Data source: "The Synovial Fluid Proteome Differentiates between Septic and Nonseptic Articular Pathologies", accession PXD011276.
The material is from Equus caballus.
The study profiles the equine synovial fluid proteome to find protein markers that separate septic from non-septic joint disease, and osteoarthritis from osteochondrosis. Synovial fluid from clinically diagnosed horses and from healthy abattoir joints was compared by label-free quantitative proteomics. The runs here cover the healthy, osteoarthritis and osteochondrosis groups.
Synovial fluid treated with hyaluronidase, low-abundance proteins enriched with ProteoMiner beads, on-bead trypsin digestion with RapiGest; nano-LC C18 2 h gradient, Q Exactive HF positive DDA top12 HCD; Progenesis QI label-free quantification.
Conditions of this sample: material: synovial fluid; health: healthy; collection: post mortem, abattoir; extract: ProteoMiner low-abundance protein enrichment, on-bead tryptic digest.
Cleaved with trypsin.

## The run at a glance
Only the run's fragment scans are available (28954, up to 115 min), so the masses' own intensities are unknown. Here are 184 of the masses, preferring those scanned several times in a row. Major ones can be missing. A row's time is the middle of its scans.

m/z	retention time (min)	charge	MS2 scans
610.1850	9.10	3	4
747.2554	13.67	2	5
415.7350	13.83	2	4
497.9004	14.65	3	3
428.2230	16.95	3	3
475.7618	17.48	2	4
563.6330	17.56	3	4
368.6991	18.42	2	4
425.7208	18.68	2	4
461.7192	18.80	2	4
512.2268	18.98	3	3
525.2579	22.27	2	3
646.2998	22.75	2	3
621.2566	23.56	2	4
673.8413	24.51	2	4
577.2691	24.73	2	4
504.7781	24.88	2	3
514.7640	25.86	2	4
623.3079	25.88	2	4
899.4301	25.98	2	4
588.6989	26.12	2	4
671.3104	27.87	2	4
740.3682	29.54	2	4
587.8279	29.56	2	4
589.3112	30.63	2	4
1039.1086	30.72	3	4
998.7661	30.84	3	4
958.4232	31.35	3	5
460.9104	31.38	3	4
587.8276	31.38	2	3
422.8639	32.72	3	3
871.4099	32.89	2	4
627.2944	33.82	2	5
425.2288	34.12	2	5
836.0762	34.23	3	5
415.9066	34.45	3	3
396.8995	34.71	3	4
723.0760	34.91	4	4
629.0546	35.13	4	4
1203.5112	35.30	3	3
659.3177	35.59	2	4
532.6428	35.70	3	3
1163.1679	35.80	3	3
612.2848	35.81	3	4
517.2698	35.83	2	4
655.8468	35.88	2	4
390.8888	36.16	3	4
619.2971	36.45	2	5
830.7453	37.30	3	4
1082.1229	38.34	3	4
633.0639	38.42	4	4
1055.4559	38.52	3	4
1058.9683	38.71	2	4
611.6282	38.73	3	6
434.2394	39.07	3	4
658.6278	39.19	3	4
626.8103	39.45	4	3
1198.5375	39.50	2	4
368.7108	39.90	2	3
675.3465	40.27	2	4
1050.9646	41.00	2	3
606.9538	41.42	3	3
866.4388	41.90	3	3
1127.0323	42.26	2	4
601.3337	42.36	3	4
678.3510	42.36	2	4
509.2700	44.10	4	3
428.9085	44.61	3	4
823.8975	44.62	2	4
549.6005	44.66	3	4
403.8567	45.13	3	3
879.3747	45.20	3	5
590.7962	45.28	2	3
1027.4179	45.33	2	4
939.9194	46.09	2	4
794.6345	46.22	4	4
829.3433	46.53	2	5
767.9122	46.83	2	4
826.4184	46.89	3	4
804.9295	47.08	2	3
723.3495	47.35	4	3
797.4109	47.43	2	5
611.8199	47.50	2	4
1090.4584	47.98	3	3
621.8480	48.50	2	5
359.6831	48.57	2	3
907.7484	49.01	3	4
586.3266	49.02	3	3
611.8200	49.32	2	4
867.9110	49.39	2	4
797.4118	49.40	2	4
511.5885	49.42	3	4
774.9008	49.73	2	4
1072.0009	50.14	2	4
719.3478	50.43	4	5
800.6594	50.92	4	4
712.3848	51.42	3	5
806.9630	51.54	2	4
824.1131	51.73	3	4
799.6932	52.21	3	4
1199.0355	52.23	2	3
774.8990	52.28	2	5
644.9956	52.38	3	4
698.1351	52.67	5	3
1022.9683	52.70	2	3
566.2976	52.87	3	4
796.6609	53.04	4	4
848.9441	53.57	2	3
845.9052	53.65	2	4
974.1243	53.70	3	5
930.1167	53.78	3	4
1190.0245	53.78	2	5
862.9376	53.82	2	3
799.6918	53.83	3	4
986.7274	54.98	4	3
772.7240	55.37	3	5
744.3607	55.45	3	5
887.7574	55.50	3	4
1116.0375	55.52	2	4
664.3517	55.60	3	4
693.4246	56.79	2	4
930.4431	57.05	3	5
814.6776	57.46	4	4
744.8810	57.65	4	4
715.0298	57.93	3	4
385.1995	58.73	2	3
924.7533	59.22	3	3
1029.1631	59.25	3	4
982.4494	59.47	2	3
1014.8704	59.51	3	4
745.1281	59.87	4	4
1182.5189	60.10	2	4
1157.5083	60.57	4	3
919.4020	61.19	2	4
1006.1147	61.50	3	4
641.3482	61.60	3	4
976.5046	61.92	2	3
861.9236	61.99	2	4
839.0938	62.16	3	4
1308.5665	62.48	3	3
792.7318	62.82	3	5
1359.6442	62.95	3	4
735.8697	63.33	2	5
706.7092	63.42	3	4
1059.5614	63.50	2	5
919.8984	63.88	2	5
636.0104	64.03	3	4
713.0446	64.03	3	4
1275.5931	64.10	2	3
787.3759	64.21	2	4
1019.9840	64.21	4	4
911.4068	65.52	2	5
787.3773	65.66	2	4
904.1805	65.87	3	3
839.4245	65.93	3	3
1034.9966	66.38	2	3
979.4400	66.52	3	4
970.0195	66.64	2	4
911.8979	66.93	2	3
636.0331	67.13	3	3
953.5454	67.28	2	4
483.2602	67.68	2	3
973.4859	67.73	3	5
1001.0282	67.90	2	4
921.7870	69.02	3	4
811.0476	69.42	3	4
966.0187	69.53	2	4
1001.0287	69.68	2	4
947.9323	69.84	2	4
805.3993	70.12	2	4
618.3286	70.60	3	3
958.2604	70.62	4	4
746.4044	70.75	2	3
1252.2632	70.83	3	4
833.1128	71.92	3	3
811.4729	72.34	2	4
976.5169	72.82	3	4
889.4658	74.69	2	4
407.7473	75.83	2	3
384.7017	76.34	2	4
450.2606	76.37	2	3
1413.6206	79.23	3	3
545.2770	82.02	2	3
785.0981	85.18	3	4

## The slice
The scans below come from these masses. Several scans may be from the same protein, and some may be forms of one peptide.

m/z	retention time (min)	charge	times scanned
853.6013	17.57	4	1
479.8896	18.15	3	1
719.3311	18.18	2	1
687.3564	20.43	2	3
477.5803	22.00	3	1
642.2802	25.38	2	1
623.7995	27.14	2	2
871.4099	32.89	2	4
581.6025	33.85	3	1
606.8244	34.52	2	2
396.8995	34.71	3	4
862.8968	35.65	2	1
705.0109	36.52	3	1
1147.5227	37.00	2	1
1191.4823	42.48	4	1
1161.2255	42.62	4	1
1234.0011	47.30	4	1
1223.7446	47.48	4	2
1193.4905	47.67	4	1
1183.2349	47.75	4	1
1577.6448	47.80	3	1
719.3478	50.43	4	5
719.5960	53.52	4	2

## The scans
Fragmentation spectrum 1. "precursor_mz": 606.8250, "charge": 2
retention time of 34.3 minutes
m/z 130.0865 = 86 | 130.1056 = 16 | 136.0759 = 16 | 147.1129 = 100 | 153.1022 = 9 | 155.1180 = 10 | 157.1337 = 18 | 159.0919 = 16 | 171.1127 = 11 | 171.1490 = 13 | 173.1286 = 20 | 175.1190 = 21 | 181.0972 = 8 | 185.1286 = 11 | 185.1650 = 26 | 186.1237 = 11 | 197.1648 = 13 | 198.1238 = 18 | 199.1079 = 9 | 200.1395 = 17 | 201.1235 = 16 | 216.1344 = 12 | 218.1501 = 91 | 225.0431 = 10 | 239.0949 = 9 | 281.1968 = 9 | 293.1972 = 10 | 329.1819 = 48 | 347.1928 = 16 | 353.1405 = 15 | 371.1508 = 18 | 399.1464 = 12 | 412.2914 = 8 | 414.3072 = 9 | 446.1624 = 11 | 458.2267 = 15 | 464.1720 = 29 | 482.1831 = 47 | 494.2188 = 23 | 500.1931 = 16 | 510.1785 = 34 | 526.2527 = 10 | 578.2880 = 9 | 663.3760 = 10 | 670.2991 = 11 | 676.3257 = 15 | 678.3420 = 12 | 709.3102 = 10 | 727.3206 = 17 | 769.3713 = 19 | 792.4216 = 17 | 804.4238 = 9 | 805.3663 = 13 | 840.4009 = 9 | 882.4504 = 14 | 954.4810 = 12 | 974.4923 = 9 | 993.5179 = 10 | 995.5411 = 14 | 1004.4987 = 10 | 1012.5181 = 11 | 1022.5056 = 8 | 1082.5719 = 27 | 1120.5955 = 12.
Peaks accounted for: y1-NH3+ (130.09), y1+ (147.11), b2-H2O+ (198.12), b2-NH3+ (199.11), y2-H2O+ (200.14), y2-NH3+ (201.12), b2+ (216.13), y2+ (218.15), y3-H2O+ (353.14), y3+ (371.15), y4-H2O+ (482.18), y4+ (500.19)
Proposed peptides:
* KSLLGTLEEAK with an aluminium ion in place of three protons (+23.958 Da); the site is not settled: probable
Source protein: Clusterin (CLU, Q29482)

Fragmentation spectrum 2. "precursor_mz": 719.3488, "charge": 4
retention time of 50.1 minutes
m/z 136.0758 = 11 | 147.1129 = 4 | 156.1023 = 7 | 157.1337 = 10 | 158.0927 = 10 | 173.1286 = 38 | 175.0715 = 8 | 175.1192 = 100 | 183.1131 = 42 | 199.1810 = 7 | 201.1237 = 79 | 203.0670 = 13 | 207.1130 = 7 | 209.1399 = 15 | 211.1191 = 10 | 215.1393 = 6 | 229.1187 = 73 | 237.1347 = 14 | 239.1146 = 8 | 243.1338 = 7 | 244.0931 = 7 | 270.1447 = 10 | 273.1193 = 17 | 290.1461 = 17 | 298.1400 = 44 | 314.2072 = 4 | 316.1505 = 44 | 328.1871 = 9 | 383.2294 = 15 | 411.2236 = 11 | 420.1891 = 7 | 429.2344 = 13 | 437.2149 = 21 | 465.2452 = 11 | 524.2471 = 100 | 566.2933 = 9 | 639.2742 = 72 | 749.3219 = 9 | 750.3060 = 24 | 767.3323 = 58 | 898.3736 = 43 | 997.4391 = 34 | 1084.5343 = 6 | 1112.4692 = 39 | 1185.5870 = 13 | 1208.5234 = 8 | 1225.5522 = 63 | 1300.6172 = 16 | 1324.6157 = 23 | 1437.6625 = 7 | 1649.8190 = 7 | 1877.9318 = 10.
Peaks accounted for: y1-NH3+ (158.09), int DS-CO (175.07), y1+ (175.12), a2+ (201.12), int DS (203.07), int HV-CO (209.14), int TH-CO (211.12), int LE-CO (215.14), b2+ (229.12), int HV (237.13), int TH (239.11), int LE (243.13), int EN (244.09), y2-NH3+ (273.12), y2+ (290.15), b3-H2O+ (298.14), int SLL (314.21), b3+ (316.15), int VLD (328.19), b4-H2O+ (411.22), y3-NH3+ (420.19), b4+ (429.23), y3+ (437.21), int HVLD (465.25), y4+ (524.25), y5+ (639.27), y6-H2O+ (749.32), y6-NH3+ (750.31), y6+ (767.33), y7+ (898.37), y8+ (997.44), y9+ (1112.47), y10-NH3+ (1208.52), y10+ (1225.55), y11+ (1324.62), b14+ (1649.82), b16+ (1877.93)
Proposed peptides:
* IDSLLENDRQQTHVLDVMQDSFDR: confident
Source protein: Clusterin (CLU, Q29482)

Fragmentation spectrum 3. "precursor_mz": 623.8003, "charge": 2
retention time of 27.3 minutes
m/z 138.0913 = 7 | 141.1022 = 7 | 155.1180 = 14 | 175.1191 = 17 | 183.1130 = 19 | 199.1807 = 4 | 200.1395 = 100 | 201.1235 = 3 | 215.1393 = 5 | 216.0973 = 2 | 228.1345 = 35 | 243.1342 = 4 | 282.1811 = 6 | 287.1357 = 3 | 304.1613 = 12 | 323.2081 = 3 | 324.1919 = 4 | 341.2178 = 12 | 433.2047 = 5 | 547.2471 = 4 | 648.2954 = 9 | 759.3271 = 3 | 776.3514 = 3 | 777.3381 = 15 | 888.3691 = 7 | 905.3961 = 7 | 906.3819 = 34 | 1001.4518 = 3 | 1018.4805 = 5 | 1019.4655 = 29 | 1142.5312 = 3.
Peaks accounted for: y1+ (175.12), a2+ (200.14), int IE-CO (215.14), int TN (216.10), b2+ (228.13), int IE (243.13), y2-NH3+ (287.14), y2+ (304.16), b3-H2O+ (323.21), b3-NH3+ (324.19), b3+ (341.22), y3+ (433.20), y4+ (547.25), y5+ (648.30), y6-H2O+ (759.33), y6+ (777.34), y7-H2O+ (888.37), y7+ (906.38), y8-H2O+ (1001.45), y8+ (1019.47)
Proposed peptides:
* NLIEQ[+0.9840]TNEER: confident
Source protein: Clusterin (CLU, Q29482)

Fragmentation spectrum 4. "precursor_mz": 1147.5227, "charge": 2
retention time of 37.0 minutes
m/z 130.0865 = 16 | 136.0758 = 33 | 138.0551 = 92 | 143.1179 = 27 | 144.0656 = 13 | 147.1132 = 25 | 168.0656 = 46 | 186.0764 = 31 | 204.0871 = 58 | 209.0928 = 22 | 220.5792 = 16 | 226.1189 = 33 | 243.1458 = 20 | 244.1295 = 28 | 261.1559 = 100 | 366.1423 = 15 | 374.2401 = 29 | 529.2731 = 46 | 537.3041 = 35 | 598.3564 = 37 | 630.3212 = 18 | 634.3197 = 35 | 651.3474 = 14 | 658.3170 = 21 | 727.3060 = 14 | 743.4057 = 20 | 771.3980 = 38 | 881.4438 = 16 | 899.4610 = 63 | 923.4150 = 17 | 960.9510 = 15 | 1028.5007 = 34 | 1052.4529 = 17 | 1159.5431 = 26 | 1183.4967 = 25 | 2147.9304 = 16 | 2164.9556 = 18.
Peaks accounted for: y1-NH3+ (130.09), imm. Y (136.08), a2+ (143.12), y1+ (147.11), y2-H2O+ (243.15), y2-NH3+ (244.13), y2+ (261.16), y3+ (374.24), b5+ (529.27), y4+ (537.30), a6+ (630.32), y5-NH3+ (634.32), y5+ (651.35), b6+ (658.32), a7+ (743.41), b7+ (771.40), b8-H2O+ (881.44), b8+ (899.46), b9+ (1052.45), b10+ (1183.50), b19+ (2147.93)
Proposed peptides:
* AVSDRELQEMSTQGSNYINK and an aluminium ion in place of three protons (+23.958 Da), position not fixed by the fragments: probable
Source protein: Clusterin (CLU, Q29482)

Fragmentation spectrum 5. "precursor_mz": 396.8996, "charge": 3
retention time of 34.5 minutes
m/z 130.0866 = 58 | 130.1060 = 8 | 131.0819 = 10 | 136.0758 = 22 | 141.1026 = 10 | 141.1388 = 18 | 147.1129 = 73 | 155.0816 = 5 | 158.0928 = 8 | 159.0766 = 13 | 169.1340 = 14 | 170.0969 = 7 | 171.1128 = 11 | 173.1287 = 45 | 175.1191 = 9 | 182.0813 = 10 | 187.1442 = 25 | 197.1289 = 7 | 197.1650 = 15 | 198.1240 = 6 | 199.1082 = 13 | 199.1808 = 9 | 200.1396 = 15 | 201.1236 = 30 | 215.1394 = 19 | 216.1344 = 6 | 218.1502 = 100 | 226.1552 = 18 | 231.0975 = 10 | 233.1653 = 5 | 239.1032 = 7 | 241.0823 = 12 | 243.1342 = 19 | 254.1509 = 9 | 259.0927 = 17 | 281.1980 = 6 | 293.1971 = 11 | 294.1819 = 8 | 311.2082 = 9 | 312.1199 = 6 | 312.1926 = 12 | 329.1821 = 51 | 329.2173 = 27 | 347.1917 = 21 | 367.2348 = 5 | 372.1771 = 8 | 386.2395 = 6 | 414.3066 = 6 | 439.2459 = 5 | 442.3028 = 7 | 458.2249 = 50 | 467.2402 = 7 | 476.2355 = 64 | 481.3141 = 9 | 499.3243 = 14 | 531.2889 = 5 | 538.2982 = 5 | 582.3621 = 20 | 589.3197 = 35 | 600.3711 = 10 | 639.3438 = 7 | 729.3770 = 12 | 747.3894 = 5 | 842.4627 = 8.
Against scan 1, the neutral mass is about 23.96 Da lighter. The peaks in common include that scan's b2+, y1+ and y2+. Moved by the same mass: that scan's y3+ to 347.19, y4+ to 476.24.
Peaks accounted for: y1-NH3+ (130.09), int GT-CO (131.08), y1+ (147.11), int GT (159.08), int LG (171.11), int TL-CO (187.14), int TL-H2O (197.13), b2-H2O+ (198.12), b2-NH3+ (199.11), y2-H2O+ (200.14), y2-NH3+ (201.12), int TL (215.14), b2+ (216.13), y2+ (218.15), int EE-CO (231.10), int EE-H2O (241.08), int LE (243.13), int EE (259.09), b3-H2O+ (311.21), b3-NH3+ (312.19), y3-H2O+ (329.18), b3+ (329.22), y3+ (347.19), int LEE (372.18), a4+ (414.31), b4+ (442.30), y4-H2O+ (458.22), y4+ (476.24), b5-H2O+ (481.31), b5+ (499.32), b6-H2O+ (582.36), y5+ (589.32), b6+ (600.37), y7-H2O+ (729.38), y7+ (747.39), y8-H2O+ (842.46)
Proposed peptides:
* KSLLGTLEEAK: confident
Source protein: Clusterin (CLU, Q29482)

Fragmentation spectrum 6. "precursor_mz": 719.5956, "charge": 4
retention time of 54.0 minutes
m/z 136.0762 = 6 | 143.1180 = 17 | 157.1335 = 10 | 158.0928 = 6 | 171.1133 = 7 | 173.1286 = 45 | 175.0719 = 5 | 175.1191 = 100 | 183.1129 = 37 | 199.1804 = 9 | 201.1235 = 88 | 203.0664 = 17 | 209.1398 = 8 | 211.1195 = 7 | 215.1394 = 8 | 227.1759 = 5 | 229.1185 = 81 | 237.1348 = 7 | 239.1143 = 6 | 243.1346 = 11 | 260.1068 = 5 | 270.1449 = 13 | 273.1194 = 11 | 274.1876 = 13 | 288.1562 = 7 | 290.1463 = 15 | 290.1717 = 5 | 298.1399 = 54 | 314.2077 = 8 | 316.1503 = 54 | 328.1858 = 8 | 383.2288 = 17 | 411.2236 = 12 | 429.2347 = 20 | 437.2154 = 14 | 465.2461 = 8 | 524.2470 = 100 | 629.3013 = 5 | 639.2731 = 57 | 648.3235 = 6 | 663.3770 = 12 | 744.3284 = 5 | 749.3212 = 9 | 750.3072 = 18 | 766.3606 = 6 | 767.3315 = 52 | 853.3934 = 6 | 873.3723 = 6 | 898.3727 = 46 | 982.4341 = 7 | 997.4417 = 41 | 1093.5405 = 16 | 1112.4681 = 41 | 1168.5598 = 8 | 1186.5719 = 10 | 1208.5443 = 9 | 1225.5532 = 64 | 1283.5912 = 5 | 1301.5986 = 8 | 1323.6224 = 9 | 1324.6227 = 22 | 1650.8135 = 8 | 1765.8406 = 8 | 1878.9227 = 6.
Peaks accounted for: y1-NH3+ (158.09), int DS-CO (175.07), y1+ (175.12), int LL-CO (199.18), a2+ (201.12), int DS (203.07), int HV-CO (209.14), int TH-CO (211.12), int LE-CO (215.14), int LL (227.18), b2+ (229.12), int HV (237.13), int TH (239.11), int LE (243.13), int MQ (260.11), y2-NH3+ (273.12), a3+ (288.16), y2+ (290.15), b3-H2O+ (298.14), int SLL (314.21), b3+ (316.15), int VLD (328.19), b4-H2O+ (411.22), b4+ (429.23), y3+ (437.22), int HVLD (465.25), y4+ (524.25), y5+ (639.27), y6-H2O+ (749.32), y6-NH3+ (750.31), y6+ (767.33), y7+ (898.37), y8+ (997.44), y9+ (1112.47), b10-NH3+ (1168.56), y10+ (1225.55), y11+ (1324.62), b14+ (1650.81), b16+ (1878.92)
Proposed peptides:
* IDSLLEN[+0.9840]DRQQTHVLDVMQDSFDR: unlikely
* IDSLLENDR[+0.9840]QQTHVLDVMQDSFDR: unlikely
* IDSLLENDRQQ[+0.9840]THVLDVMQDSFDR: unlikely
* IDSLLENDRQ[+0.9840]QTHVLDVMQDSFDR: unlikely
Source protein: Clusterin (CLU, Q29482)

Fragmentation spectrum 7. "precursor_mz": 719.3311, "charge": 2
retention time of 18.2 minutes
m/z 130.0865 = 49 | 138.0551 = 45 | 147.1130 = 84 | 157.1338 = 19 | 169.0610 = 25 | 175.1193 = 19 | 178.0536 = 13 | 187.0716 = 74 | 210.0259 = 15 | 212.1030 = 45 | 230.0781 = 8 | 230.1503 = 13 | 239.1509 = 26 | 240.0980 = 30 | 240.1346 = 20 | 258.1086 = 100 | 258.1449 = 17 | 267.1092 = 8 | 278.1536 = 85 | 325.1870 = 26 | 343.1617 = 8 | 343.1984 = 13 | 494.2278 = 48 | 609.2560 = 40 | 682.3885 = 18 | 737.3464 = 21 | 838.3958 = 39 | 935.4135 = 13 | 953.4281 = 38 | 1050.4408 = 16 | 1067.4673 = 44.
Peaks accounted for: y1-NH3+ (130.09), y1+ (147.11), b2-H2O+ (169.06), b2+ (187.07), int ND (230.08), int TK (230.15), b3-H2O+ (240.10), b3+ (258.11), y2+ (278.15), int LND (343.16), y4+ (494.23), y5+ (609.26), y6+ (737.35), y7+ (838.40), y8-H2O+ (935.41), y8+ (953.43), y9-NH3+ (1050.44), y9+ (1067.47)
Proposed peptides:
* EGALNDTKDSEMK: confident
Source protein: Clusterin (CLU, Q29482)

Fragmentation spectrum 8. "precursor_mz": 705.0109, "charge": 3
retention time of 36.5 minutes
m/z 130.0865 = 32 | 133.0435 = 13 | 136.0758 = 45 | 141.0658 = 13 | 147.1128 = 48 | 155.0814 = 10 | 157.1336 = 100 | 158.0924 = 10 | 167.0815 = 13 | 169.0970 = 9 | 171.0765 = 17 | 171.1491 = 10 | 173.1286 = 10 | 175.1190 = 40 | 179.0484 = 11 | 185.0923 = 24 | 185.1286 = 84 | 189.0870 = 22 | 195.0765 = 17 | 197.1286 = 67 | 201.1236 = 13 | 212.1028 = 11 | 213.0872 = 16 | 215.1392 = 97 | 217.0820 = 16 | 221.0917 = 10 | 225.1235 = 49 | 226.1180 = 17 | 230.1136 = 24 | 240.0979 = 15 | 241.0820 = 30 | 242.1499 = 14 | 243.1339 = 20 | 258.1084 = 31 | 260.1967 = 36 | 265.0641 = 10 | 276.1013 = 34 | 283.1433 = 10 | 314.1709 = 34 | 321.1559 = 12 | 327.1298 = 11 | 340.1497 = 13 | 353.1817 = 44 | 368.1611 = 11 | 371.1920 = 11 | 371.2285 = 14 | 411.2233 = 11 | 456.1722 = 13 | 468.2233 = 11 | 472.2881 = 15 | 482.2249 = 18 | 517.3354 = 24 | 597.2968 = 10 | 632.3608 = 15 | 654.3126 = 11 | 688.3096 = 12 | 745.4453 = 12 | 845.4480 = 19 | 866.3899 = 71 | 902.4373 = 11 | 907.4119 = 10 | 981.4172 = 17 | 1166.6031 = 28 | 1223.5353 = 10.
Peaks accounted for: y1-NH3+ (130.09), imm. Y (136.08), y1+ (147.11), a2+ (215.14), b2-H2O+ (225.12), b2+ (243.13), y2+ (260.20), b3-H2O+ (353.18), b3+ (371.19), y3-H2O+ (371.23), b4-H2O+ (482.22), y4+ (517.34), y5+ (632.36), y6+ (745.45), y10+ (1166.60)
Proposed peptides:
* ELQEMSTQGSNYIN[+0.9840]KEIK: probable
Source protein: Clusterin (CLU, Q29482)

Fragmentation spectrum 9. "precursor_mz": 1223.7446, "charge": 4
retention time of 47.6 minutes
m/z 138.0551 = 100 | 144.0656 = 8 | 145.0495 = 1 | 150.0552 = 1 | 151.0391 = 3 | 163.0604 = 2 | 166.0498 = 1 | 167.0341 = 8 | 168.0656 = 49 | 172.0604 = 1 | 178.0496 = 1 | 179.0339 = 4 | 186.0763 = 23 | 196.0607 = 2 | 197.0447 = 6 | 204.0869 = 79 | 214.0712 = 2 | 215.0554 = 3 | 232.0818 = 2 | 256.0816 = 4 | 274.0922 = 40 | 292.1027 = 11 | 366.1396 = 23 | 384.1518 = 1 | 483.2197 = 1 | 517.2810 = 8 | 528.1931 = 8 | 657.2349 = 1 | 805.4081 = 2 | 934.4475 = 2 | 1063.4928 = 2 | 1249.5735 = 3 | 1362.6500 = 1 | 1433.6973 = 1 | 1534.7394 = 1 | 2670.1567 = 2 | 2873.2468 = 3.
Peaks accounted for: HexNAc fragment oxonium (138.06), HexNAc fragment oxonium (144.07), HexNAc-2H2O oxonium (168.07), HexNAc-H2O oxonium (186.08), HexNAc oxonium (204.09), NeuAc-H2O oxonium (274.09), NeuAc oxonium (292.10), HexHexNAc oxonium (366.14), b4-H2O+ (384.15), b5-H2O+ (483.22), y4+ (517.28), Hex2HexNAc oxonium (528.19), HexHexNAcNeuAc oxonium (657.23), y6+ (805.41), y7+ (934.45), y8+ (1063.49), y9+ (1249.57), y10+ (1362.65), y11+ (1433.70), y12+ (1534.74), Y0+ (2670.16), Y1+ (2873.25)
Proposed peptides:
* ESQGVC[+57.0215]NETMTALWEEC[+57.0215]KPC[+57.0215]LK with an N-glycan of about 2222 Da, composition not settled: probable
Source protein: Clusterin (CLU, Q29482)

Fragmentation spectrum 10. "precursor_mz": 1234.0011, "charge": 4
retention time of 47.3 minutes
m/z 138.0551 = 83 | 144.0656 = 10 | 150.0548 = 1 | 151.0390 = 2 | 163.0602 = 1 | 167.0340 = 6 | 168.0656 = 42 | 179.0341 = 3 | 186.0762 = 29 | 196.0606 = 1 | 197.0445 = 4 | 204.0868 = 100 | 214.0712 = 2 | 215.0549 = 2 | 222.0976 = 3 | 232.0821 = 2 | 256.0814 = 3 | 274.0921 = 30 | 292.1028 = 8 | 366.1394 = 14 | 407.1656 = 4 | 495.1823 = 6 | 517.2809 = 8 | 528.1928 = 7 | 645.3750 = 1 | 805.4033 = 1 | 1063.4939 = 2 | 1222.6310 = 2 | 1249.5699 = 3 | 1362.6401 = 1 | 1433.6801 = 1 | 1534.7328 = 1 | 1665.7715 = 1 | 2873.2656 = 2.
Peaks accounted for: none made
Proposed peptides: unassigned

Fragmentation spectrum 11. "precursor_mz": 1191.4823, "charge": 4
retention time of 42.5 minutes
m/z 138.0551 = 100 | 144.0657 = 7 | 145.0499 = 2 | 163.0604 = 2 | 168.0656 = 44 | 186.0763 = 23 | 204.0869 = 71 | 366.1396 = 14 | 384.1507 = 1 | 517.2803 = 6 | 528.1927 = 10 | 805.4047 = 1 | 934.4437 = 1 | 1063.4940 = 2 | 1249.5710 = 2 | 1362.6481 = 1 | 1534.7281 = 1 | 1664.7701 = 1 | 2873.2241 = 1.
Peaks accounted for: none made
Proposed peptides: no reliable match

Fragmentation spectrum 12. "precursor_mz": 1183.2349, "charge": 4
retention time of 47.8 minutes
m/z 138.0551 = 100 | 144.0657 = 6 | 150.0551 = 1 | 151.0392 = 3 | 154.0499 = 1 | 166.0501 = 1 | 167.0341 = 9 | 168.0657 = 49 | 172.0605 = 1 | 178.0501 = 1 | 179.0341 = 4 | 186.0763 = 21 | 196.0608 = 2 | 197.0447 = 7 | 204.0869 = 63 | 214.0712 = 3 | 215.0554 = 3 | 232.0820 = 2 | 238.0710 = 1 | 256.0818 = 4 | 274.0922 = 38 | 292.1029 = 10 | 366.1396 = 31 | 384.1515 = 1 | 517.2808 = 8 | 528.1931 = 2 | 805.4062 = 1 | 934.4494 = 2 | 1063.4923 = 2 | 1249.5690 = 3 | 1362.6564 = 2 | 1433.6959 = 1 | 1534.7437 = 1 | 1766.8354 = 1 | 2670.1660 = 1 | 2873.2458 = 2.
Peaks accounted for: HexNAc fragment oxonium (138.06), HexNAc fragment oxonium (144.07), HexNAc-2H2O oxonium (168.07), HexNAc-H2O oxonium (186.08), HexNAc oxonium (204.09), NeuAc-H2O oxonium (274.09), NeuAc oxonium (292.10), HexHexNAc oxonium (366.14), b4-H2O+ (384.15), y4+ (517.28), Hex2HexNAc oxonium (528.19), y6+ (805.41), y7+ (934.45), y8+ (1063.49), y9+ (1249.57), y10+ (1362.66), y11+ (1433.70), y12+ (1534.74), y14+ (1766.84), Y0+ (2670.17), Y1+ (2873.25)
Proposed peptides:
* ESQGVC[+57.0215]NETMTALWEEC[+57.0215]KPC[+57.0215]LK, glycosylated (about 2060 Da of glycan, composition uncertain): probable
Source protein: Clusterin (CLU, Q29482)

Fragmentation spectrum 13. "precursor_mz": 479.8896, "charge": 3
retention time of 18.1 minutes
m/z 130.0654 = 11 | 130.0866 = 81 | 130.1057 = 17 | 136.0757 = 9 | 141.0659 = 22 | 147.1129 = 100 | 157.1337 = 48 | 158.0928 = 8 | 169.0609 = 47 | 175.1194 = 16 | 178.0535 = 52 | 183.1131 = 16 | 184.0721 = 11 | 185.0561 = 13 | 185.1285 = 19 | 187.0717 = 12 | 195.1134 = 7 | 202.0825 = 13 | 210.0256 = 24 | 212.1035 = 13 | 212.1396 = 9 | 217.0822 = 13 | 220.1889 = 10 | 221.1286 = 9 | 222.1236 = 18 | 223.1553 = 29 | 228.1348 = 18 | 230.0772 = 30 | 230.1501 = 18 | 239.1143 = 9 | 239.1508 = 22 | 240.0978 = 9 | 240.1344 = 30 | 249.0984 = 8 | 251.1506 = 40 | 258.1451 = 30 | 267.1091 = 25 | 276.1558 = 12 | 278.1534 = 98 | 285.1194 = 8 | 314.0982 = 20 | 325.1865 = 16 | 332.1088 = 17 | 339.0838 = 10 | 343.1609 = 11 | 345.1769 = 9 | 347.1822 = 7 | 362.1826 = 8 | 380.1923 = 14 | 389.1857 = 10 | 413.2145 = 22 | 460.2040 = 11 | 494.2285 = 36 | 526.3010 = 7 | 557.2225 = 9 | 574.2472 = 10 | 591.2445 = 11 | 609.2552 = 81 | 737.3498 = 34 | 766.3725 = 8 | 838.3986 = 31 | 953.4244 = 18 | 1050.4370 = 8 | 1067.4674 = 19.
Same neutral mass as scan 7, at another charge and at about the same time. Shared peaks include scan 7's y1+, y2+, y4+, y5+, y6+, y7+, y8+ and y9+.
Peaks accounted for: y1-NH3+ (130.09), y1+ (147.11), int AL-CO (157.13), b2-H2O+ (169.06), int AL (185.13), b2+ (187.07), int ND-CO (202.08), int TK-H2O (212.14), int DT (217.08), int LN (228.13), int ND (230.08), int TK (230.15), b3-H2O+ (240.10), y2+ (278.15), int DSE-H2O (314.10), int DSE (332.11), int LND (343.16), int DTK (345.18), y3-H2O+ (389.19), int DTKD (460.20), y4+ (494.23), y5-H2O+ (591.24), y5+ (609.26), y6+ (737.35), y7+ (838.40), y8+ (953.42), y9-NH3+ (1050.44), y9+ (1067.47)
Proposed peptides:
* EGALNDTKDSEMK: confident
Source protein: Clusterin (CLU, Q29482)

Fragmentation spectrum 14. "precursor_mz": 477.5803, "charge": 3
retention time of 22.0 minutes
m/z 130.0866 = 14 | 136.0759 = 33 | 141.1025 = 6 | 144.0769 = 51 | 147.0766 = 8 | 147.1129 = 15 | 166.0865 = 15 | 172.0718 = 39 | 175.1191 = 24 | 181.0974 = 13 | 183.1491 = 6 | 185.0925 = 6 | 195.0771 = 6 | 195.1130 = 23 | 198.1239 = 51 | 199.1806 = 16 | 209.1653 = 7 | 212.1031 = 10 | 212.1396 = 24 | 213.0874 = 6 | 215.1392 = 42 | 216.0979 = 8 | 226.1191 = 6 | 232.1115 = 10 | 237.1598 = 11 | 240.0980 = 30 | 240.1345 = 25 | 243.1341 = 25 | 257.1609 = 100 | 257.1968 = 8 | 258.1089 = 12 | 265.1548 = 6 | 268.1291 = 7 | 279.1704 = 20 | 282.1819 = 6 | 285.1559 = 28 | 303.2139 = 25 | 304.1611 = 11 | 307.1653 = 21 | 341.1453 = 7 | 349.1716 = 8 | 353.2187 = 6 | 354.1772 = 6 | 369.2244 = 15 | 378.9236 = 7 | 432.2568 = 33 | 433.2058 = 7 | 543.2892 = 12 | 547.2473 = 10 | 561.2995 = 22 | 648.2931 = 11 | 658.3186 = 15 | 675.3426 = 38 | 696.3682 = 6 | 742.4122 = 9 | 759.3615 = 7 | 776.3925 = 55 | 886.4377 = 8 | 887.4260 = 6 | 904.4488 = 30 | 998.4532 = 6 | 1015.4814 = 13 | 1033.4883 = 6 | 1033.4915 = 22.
Peaks accounted for: y1-NH3+ (130.09), a1+ (144.08), y1+ (147.11), b1+ (172.07), int IE-CO (215.14), int TN (216.10), int EQ-H2O (240.10), int IE (243.13), a2+ (257.16), int EQ (258.11), b2-NH3+ (268.13), b2+ (285.16), y2+ (303.21), y3+ (432.26), y4-H2O+ (543.29), y4+ (561.30), y5-NH3+ (658.32), y5+ (675.34), y6-NH3+ (759.36), y6+ (776.39), y7-H2O+ (886.44), y7-NH3+ (887.43), y7+ (904.45), y8-H2O+ (1015.48), y8+ (1033.49)
Proposed peptides:
* [+57.0215]-NLIEQTNEERK: probable
Source protein: Clusterin (CLU, Q29482)

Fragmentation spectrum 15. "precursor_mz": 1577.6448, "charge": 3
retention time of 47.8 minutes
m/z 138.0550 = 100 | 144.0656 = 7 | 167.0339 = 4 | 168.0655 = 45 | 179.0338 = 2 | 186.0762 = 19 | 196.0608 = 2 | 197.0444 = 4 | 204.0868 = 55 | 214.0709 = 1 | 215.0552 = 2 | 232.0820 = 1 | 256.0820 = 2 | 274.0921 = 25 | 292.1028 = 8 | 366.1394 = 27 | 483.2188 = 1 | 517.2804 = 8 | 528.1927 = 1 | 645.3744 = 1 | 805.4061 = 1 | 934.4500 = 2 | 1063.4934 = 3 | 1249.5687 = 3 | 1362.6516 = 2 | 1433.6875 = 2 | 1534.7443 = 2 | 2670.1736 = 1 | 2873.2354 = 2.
Peaks accounted for: HexNAc fragment oxonium (138.06), HexNAc fragment oxonium (144.07), HexNAc-2H2O oxonium (168.07), HexNAc-H2O oxonium (186.08), HexNAc oxonium (204.09), HexHexNAc oxonium (366.14), b5-H2O+ (483.22), y4+ (517.28), Hex2HexNAc oxonium (528.19), y5+ (645.37), y6+ (805.41), y7+ (934.45), y8+ (1063.49), y9+ (1249.57), y10+ (1362.65), y11+ (1433.69), y12+ (1534.74), Y0+ (2670.17), Y1+ (2873.24)
Proposed peptides:
* ESQGVC[+57.0215]NETMTALWEEC[+57.0215]KPC[+57.0215]LK plus an N-glycan near 2061 Da; its composition is open: probable
Source protein: Clusterin (CLU, Q29482)

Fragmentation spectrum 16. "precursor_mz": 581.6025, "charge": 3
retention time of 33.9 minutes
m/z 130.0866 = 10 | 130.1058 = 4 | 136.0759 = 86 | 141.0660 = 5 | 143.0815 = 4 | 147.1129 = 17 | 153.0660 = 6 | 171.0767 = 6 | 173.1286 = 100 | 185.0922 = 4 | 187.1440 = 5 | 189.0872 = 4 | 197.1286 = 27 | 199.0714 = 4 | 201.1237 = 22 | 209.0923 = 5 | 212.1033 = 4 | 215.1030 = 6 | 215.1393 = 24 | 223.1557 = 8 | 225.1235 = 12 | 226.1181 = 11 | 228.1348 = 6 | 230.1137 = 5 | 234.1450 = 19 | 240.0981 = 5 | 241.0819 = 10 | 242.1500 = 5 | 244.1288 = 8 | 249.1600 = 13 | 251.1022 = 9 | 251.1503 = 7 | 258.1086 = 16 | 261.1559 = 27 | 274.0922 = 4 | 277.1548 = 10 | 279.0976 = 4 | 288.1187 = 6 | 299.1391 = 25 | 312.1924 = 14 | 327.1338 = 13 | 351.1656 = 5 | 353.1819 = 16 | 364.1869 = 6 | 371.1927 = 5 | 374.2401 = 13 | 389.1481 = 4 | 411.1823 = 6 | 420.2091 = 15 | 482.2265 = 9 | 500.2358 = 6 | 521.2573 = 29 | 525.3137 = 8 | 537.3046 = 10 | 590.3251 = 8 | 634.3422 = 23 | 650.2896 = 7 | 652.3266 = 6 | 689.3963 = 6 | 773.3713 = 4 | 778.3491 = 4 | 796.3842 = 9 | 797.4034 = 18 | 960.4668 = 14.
Compared with scan 8, the neutral mass is about 370.23 Da lighter. Shared peaks include that scan's b3+ and y1+. Moved by the same mass: that scan's y10+ to 796.38 (y7+ here).
Peaks accounted for: y1-NH3+ (130.09), imm. Y (136.08), y1+ (147.11), a2+ (215.14), b2-H2O+ (225.12), y2-NH3+ (244.13), y2+ (261.16), b3-H2O+ (353.18), b3+ (371.19), y3+ (374.24), int QEM (389.15), b4-H2O+ (482.23), b4+ (500.24), y4+ (537.30), y5+ (652.33), y7+ (796.38)
Proposed peptides:
* ELQEMSTQGSN[+0.9840]YINK: probable
Source protein: Clusterin (CLU, Q29482)

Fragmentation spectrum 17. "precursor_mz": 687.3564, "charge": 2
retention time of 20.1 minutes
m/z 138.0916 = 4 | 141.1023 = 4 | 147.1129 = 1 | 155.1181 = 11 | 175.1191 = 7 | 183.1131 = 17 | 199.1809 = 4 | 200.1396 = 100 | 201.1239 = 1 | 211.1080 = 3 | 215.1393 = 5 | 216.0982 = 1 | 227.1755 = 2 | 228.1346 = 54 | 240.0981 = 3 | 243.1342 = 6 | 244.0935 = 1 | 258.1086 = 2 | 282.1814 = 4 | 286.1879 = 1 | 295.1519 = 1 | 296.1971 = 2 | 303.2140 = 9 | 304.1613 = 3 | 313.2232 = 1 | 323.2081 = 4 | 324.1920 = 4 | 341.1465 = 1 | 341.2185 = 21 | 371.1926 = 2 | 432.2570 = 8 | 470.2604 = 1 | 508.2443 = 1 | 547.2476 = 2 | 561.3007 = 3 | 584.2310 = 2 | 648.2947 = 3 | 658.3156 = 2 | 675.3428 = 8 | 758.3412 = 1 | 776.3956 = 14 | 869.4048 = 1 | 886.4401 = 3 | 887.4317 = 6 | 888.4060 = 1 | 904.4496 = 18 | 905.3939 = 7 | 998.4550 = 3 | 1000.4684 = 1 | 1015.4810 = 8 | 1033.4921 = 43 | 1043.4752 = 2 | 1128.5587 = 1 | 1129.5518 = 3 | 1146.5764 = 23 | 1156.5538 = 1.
Compared with scan 14, this peptide measures about 57.02 Da lighter. Shared peaks include scan 14's y1+, y2+, y3+, y4+, y5+, y6+, y7+ and y8+. Shifted by that mass: scan 14's b2+ to 228.13.
Peaks accounted for: y1+ (147.11), int LI-CO (199.18), a2+ (200.14), b2-NH3+ (211.11), int IE-CO (215.14), int TN (216.10), int LI (227.18), b2+ (228.13), int EQ-H2O (240.10), int IE (243.13), int NE (244.09), int EQ (258.11), y2-NH3+ (286.19), y2+ (303.21), a3+ (313.22), b3-H2O+ (323.21), b3-NH3+ (324.19), b3+ (341.22), int IEQ (371.19), y3+ (432.26), b4+ (470.26), y8-H2O++ (508.24), y4+ (561.30), y5-NH3+ (658.32), y5+ (675.34), y6+ (776.40), y7-H2O+ (886.44), y7+ (904.45), y8-H2O+ (1015.48), y8+ (1033.49), y9-H2O+ (1128.56), y9-NH3+ (1129.55), y9+ (1146.58)
Proposed peptides:
* NLIEQTNEERK: confident
Source protein: Clusterin (CLU, Q29482)

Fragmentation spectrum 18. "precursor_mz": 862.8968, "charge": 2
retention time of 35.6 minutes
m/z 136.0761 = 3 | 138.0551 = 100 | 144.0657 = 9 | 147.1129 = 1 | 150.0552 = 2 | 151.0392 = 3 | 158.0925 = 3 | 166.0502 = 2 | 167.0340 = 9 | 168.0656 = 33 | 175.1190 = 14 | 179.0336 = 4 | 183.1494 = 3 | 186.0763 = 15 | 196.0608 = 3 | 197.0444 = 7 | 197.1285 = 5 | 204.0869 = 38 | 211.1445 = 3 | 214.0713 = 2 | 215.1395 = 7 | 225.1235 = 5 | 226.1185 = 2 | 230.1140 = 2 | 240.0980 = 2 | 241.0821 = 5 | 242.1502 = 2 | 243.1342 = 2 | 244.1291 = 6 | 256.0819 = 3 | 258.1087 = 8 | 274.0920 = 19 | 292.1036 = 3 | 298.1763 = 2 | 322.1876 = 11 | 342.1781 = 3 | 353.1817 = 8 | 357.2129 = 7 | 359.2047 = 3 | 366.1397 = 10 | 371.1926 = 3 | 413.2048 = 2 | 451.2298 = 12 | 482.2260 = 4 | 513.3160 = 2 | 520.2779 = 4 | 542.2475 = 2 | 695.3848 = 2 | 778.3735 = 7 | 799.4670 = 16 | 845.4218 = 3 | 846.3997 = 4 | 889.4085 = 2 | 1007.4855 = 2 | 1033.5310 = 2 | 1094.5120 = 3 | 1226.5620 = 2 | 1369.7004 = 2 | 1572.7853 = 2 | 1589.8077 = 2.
Peaks accounted for: imm. Y (136.08), y1+ (147.11), a2+ (215.14), b2-H2O+ (225.12), y2-H2O+ (226.12), b2+ (243.13), y2+ (244.13), b3-H2O+ (353.18), y3+ (357.21), b3+ (371.19), b4-H2O+ (482.23), y4+ (520.28), y7+ (778.37), y8-NH3+ (889.41), y9+ (1007.49), y10+ (1094.51)
Proposed peptides:
* ELQEMSTQGSNYIN[-17.0265]K: possible
Source protein: Clusterin (CLU, Q29482), if the peptide is right

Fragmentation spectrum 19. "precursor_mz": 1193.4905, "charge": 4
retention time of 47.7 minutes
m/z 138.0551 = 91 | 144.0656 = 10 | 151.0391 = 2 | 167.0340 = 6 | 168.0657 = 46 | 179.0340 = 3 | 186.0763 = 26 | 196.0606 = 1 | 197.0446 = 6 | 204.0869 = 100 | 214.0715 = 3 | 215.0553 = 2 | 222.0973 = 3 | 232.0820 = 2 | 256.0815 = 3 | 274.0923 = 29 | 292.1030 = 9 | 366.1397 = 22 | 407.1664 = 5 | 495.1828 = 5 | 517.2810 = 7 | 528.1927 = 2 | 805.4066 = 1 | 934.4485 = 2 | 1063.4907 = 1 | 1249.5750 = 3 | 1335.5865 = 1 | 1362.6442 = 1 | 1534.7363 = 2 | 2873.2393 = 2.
Peaks accounted for: HexNAc fragment oxonium (138.06), HexNAc fragment oxonium (144.07), HexNAc-2H2O oxonium (168.07), HexNAc-H2O oxonium (186.08), HexNAc oxonium (204.09), NeuAc-H2O oxonium (274.09), NeuAc oxonium (292.10), HexHexNAc oxonium (366.14), y4+ (517.28), Hex2HexNAc oxonium (528.19), y6+ (805.41), y7+ (934.45), y8+ (1063.49), y9+ (1249.58), Y0++ (1335.59), y10+ (1362.64), y12+ (1534.74), Y1+ (2873.24)
Proposed peptides:
* ESQGVC[+57.0215]NETMTALWEEC[+57.0215]KPC[+57.0215]LK with an N-glycan of about 2101 Da, composition not settled: probable
Source protein: Clusterin (CLU, Q29482)

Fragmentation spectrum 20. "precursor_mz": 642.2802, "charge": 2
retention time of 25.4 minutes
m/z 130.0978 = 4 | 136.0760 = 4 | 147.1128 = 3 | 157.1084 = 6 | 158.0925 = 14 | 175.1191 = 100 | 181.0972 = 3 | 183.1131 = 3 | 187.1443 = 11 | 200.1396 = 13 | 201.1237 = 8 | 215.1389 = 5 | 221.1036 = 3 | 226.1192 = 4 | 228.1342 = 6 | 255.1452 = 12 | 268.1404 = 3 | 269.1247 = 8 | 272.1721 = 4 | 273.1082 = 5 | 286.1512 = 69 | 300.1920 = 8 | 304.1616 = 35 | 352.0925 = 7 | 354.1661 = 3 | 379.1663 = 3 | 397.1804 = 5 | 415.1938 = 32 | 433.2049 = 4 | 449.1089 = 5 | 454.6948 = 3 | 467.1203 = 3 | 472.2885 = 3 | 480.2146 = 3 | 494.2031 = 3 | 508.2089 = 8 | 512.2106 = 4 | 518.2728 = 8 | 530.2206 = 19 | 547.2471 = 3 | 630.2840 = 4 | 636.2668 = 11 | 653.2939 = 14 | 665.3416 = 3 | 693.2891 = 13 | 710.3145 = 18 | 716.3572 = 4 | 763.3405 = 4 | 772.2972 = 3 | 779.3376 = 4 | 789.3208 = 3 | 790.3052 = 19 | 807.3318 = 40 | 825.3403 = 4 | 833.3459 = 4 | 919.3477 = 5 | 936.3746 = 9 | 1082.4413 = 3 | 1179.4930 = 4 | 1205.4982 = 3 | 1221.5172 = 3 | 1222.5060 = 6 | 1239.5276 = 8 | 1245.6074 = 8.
Compared with scan 3, this peptide measures about 36.96 Da heavier. Shared peaks include scan 3's b2+, y1+, y2+, y3+ and y4+.
Peaks accounted for: y1-H2O+ (157.11), y1-NH3+ (158.09), y1+ (175.12), a2+ (200.14), b2+ (228.13), y2-H2O+ (286.15), y2+ (304.16), y3-H2O+ (415.19), y3+ (433.20), a4+ (480.21), b4+ (508.21), y4-NH3+ (530.22), y4+ (547.25), y5-H2O+ (630.28), b5+ (636.27), b7-H2O+ (833.35)
Proposed peptides:
* NLIEQTNEER + a calcium ion in place of two protons (+37.947 Da) (site open): probable
Source protein: Clusterin (CLU, Q29482)

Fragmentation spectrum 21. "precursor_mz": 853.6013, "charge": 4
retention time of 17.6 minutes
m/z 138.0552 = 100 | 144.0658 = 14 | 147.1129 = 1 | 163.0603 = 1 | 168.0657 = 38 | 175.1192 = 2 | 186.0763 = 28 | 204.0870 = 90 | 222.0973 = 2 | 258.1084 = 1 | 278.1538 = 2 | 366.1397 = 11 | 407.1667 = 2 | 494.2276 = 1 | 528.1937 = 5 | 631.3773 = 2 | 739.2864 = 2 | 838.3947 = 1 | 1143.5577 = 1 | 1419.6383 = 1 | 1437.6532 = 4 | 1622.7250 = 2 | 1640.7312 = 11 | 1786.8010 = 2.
Peaks accounted for: HexNAc fragment oxonium (138.06), HexNAc fragment oxonium (144.07), y1+ (147.11), HexNAc-2H2O oxonium (168.07), HexNAc-H2O oxonium (186.08), HexNAc oxonium (204.09), b3+ (258.11), y2+ (278.15), HexHexNAc oxonium (366.14), y4+ (494.23), Hex2HexNAc oxonium (528.19), y7+ (838.39), Y0+ (1437.65), Y1+ (1640.73), Y1+Fuc+ (1786.80)
Proposed peptides:
* EGALN[+1971.7189]DTKDSEMK selected as M+2: probable
Source protein: Clusterin (CLU, Q29482)

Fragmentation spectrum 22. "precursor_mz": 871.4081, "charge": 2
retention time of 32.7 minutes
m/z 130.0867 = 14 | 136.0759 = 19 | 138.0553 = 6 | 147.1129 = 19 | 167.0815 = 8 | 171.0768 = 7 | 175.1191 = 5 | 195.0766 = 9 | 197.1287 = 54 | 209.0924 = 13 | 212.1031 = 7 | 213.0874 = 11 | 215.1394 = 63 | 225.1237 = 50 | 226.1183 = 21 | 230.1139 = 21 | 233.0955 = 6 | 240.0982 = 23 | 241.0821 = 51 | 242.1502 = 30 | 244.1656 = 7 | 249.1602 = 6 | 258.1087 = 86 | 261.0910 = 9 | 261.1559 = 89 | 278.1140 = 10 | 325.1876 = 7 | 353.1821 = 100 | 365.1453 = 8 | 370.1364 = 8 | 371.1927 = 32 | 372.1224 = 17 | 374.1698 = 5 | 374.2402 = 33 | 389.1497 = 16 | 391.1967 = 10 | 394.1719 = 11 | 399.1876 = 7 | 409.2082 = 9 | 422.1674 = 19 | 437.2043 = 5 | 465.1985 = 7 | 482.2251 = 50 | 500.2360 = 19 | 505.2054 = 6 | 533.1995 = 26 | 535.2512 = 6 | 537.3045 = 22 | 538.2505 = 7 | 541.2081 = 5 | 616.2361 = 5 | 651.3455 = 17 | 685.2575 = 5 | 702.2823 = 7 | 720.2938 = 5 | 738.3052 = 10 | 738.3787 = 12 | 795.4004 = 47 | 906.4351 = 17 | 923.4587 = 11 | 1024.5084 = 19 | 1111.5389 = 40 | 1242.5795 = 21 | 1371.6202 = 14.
Compared with scan 16, this peptide measures about 0.98 Da lighter. Shared peaks include that scan's b3+, b4+, y1+, y2+, y3+ and y4+. Shifted by that mass: scan 16's y5+ to 651.35, y7+ to 795.40.
Peaks accounted for: y1-NH3+ (130.09), imm. Y (136.08), y1+ (147.11), int TQ-H2O (212.10), a2+ (215.14), b2-H2O+ (225.12), int TQ (230.11), int EM-CO (233.10), int QE-H2O (240.10), int LQ (242.15), int QE (258.11), int EM (261.09), y2+ (261.16), int NY (278.11), b3-H2O+ (353.18), int SNY (365.15), b3+ (371.19), int STQG (374.17), y3+ (374.24), int QEM (389.15), int NYI (391.20), int GSNY (422.17), b4-H2O+ (482.23), b4+ (500.24), y4+ (537.30), y5+ (651.35), y6+ (738.38), y7+ (795.40), y8-NH3+ (906.44), y8+ (923.46), y9+ (1024.51), y10+ (1111.54), y11+ (1242.58), y12+ (1371.62)
Proposed peptides:
* ELQEMSTQGSNYINK: probable
* EQLEMSTQGSNYINK: unlikely
Source protein: Clusterin (CLU, Q29482)

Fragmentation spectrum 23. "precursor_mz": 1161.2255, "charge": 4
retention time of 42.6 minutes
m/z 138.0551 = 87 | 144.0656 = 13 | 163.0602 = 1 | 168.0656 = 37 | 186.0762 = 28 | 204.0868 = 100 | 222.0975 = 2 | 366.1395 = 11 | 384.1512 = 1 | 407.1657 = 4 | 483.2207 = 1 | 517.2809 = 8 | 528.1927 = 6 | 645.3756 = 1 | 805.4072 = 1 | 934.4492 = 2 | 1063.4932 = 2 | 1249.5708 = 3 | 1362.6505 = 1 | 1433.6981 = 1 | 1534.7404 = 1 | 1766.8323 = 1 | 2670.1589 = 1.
Peaks accounted for: none made
Proposed peptides: no peptide assigned

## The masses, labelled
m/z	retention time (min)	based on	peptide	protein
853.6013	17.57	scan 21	EGALN[+1971.7189]DTKDSEMK selected as M+2	CLU
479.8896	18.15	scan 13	EGALNDTKDSEMK	CLU
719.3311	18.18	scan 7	EGALNDTKDSEMK	CLU
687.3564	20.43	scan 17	NLIEQTNEERK	CLU
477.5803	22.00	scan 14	[+57.0215]-NLIEQTNEERK	CLU
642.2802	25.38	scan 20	NLIEQTNEER with a calcium ion in place of two protons (+37.947 Da); the site is not settled	CLU
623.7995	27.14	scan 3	NLIEQ[+0.9840]TNEER	CLU
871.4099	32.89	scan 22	ELQEMSTQGSNYINK	CLU
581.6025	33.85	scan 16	ELQEMSTQGSN[+0.9840]YINK	CLU
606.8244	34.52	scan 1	KSLLGTLEEAK, carrying an aluminium ion in place of three protons (+23.958 Da) at an undetermined site	CLU
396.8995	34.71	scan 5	KSLLGTLEEAK	CLU
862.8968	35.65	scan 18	ELQEMSTQGSNYIN[-17.0265]K (only a guess)	CLU, if the peptide is right
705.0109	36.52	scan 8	ELQEMSTQGSNYIN[+0.9840]KEIK	CLU
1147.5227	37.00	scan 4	AVSDRELQEMSTQGSNYINK with an aluminium ion in place of three protons (+23.958 Da) (unlocalised)	CLU
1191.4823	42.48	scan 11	unassigned	-
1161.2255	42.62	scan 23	unassigned	-
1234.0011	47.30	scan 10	unassigned	-
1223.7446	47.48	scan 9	ESQGVC[+57.0215]NETMTALWEEC[+57.0215]KPC[+57.0215]LK with an N-glycan of about 2222 Da, composition not settled	CLU
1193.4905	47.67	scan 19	ESQGVC[+57.0215]NETMTALWEEC[+57.0215]KPC[+57.0215]LK with an N-glycan of about 2101 Da, composition not settled	CLU
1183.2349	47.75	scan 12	ESQGVC[+57.0215]NETMTALWEEC[+57.0215]KPC[+57.0215]LK, glycosylated (about 2060 Da of glycan, composition uncertain)	CLU
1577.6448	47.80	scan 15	ESQGVC[+57.0215]NETMTALWEEC[+57.0215]KPC[+57.0215]LK with an N-glycan of about 2061 Da, composition not settled	CLU
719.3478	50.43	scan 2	IDSLLENDRQQTHVLDVMQDSFDR	CLU
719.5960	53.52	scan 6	IDSLLEN[+0.9840]DRQQTHVLDVMQDSFDR (site uncertain)	CLU

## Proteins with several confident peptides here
- Scans 1, 2, 3, 4, 5, 6, 7, 8, 9, 12, 13, 14, 15, 16, 17, 19, 20, 21 and 22: 9 peptides of Clusterin (CLU, Q29482). These scans cover residues 24-46, 57-77, 81-93, 96-117 and 158-181 of its 449 residues. Scan 18 may belong here too.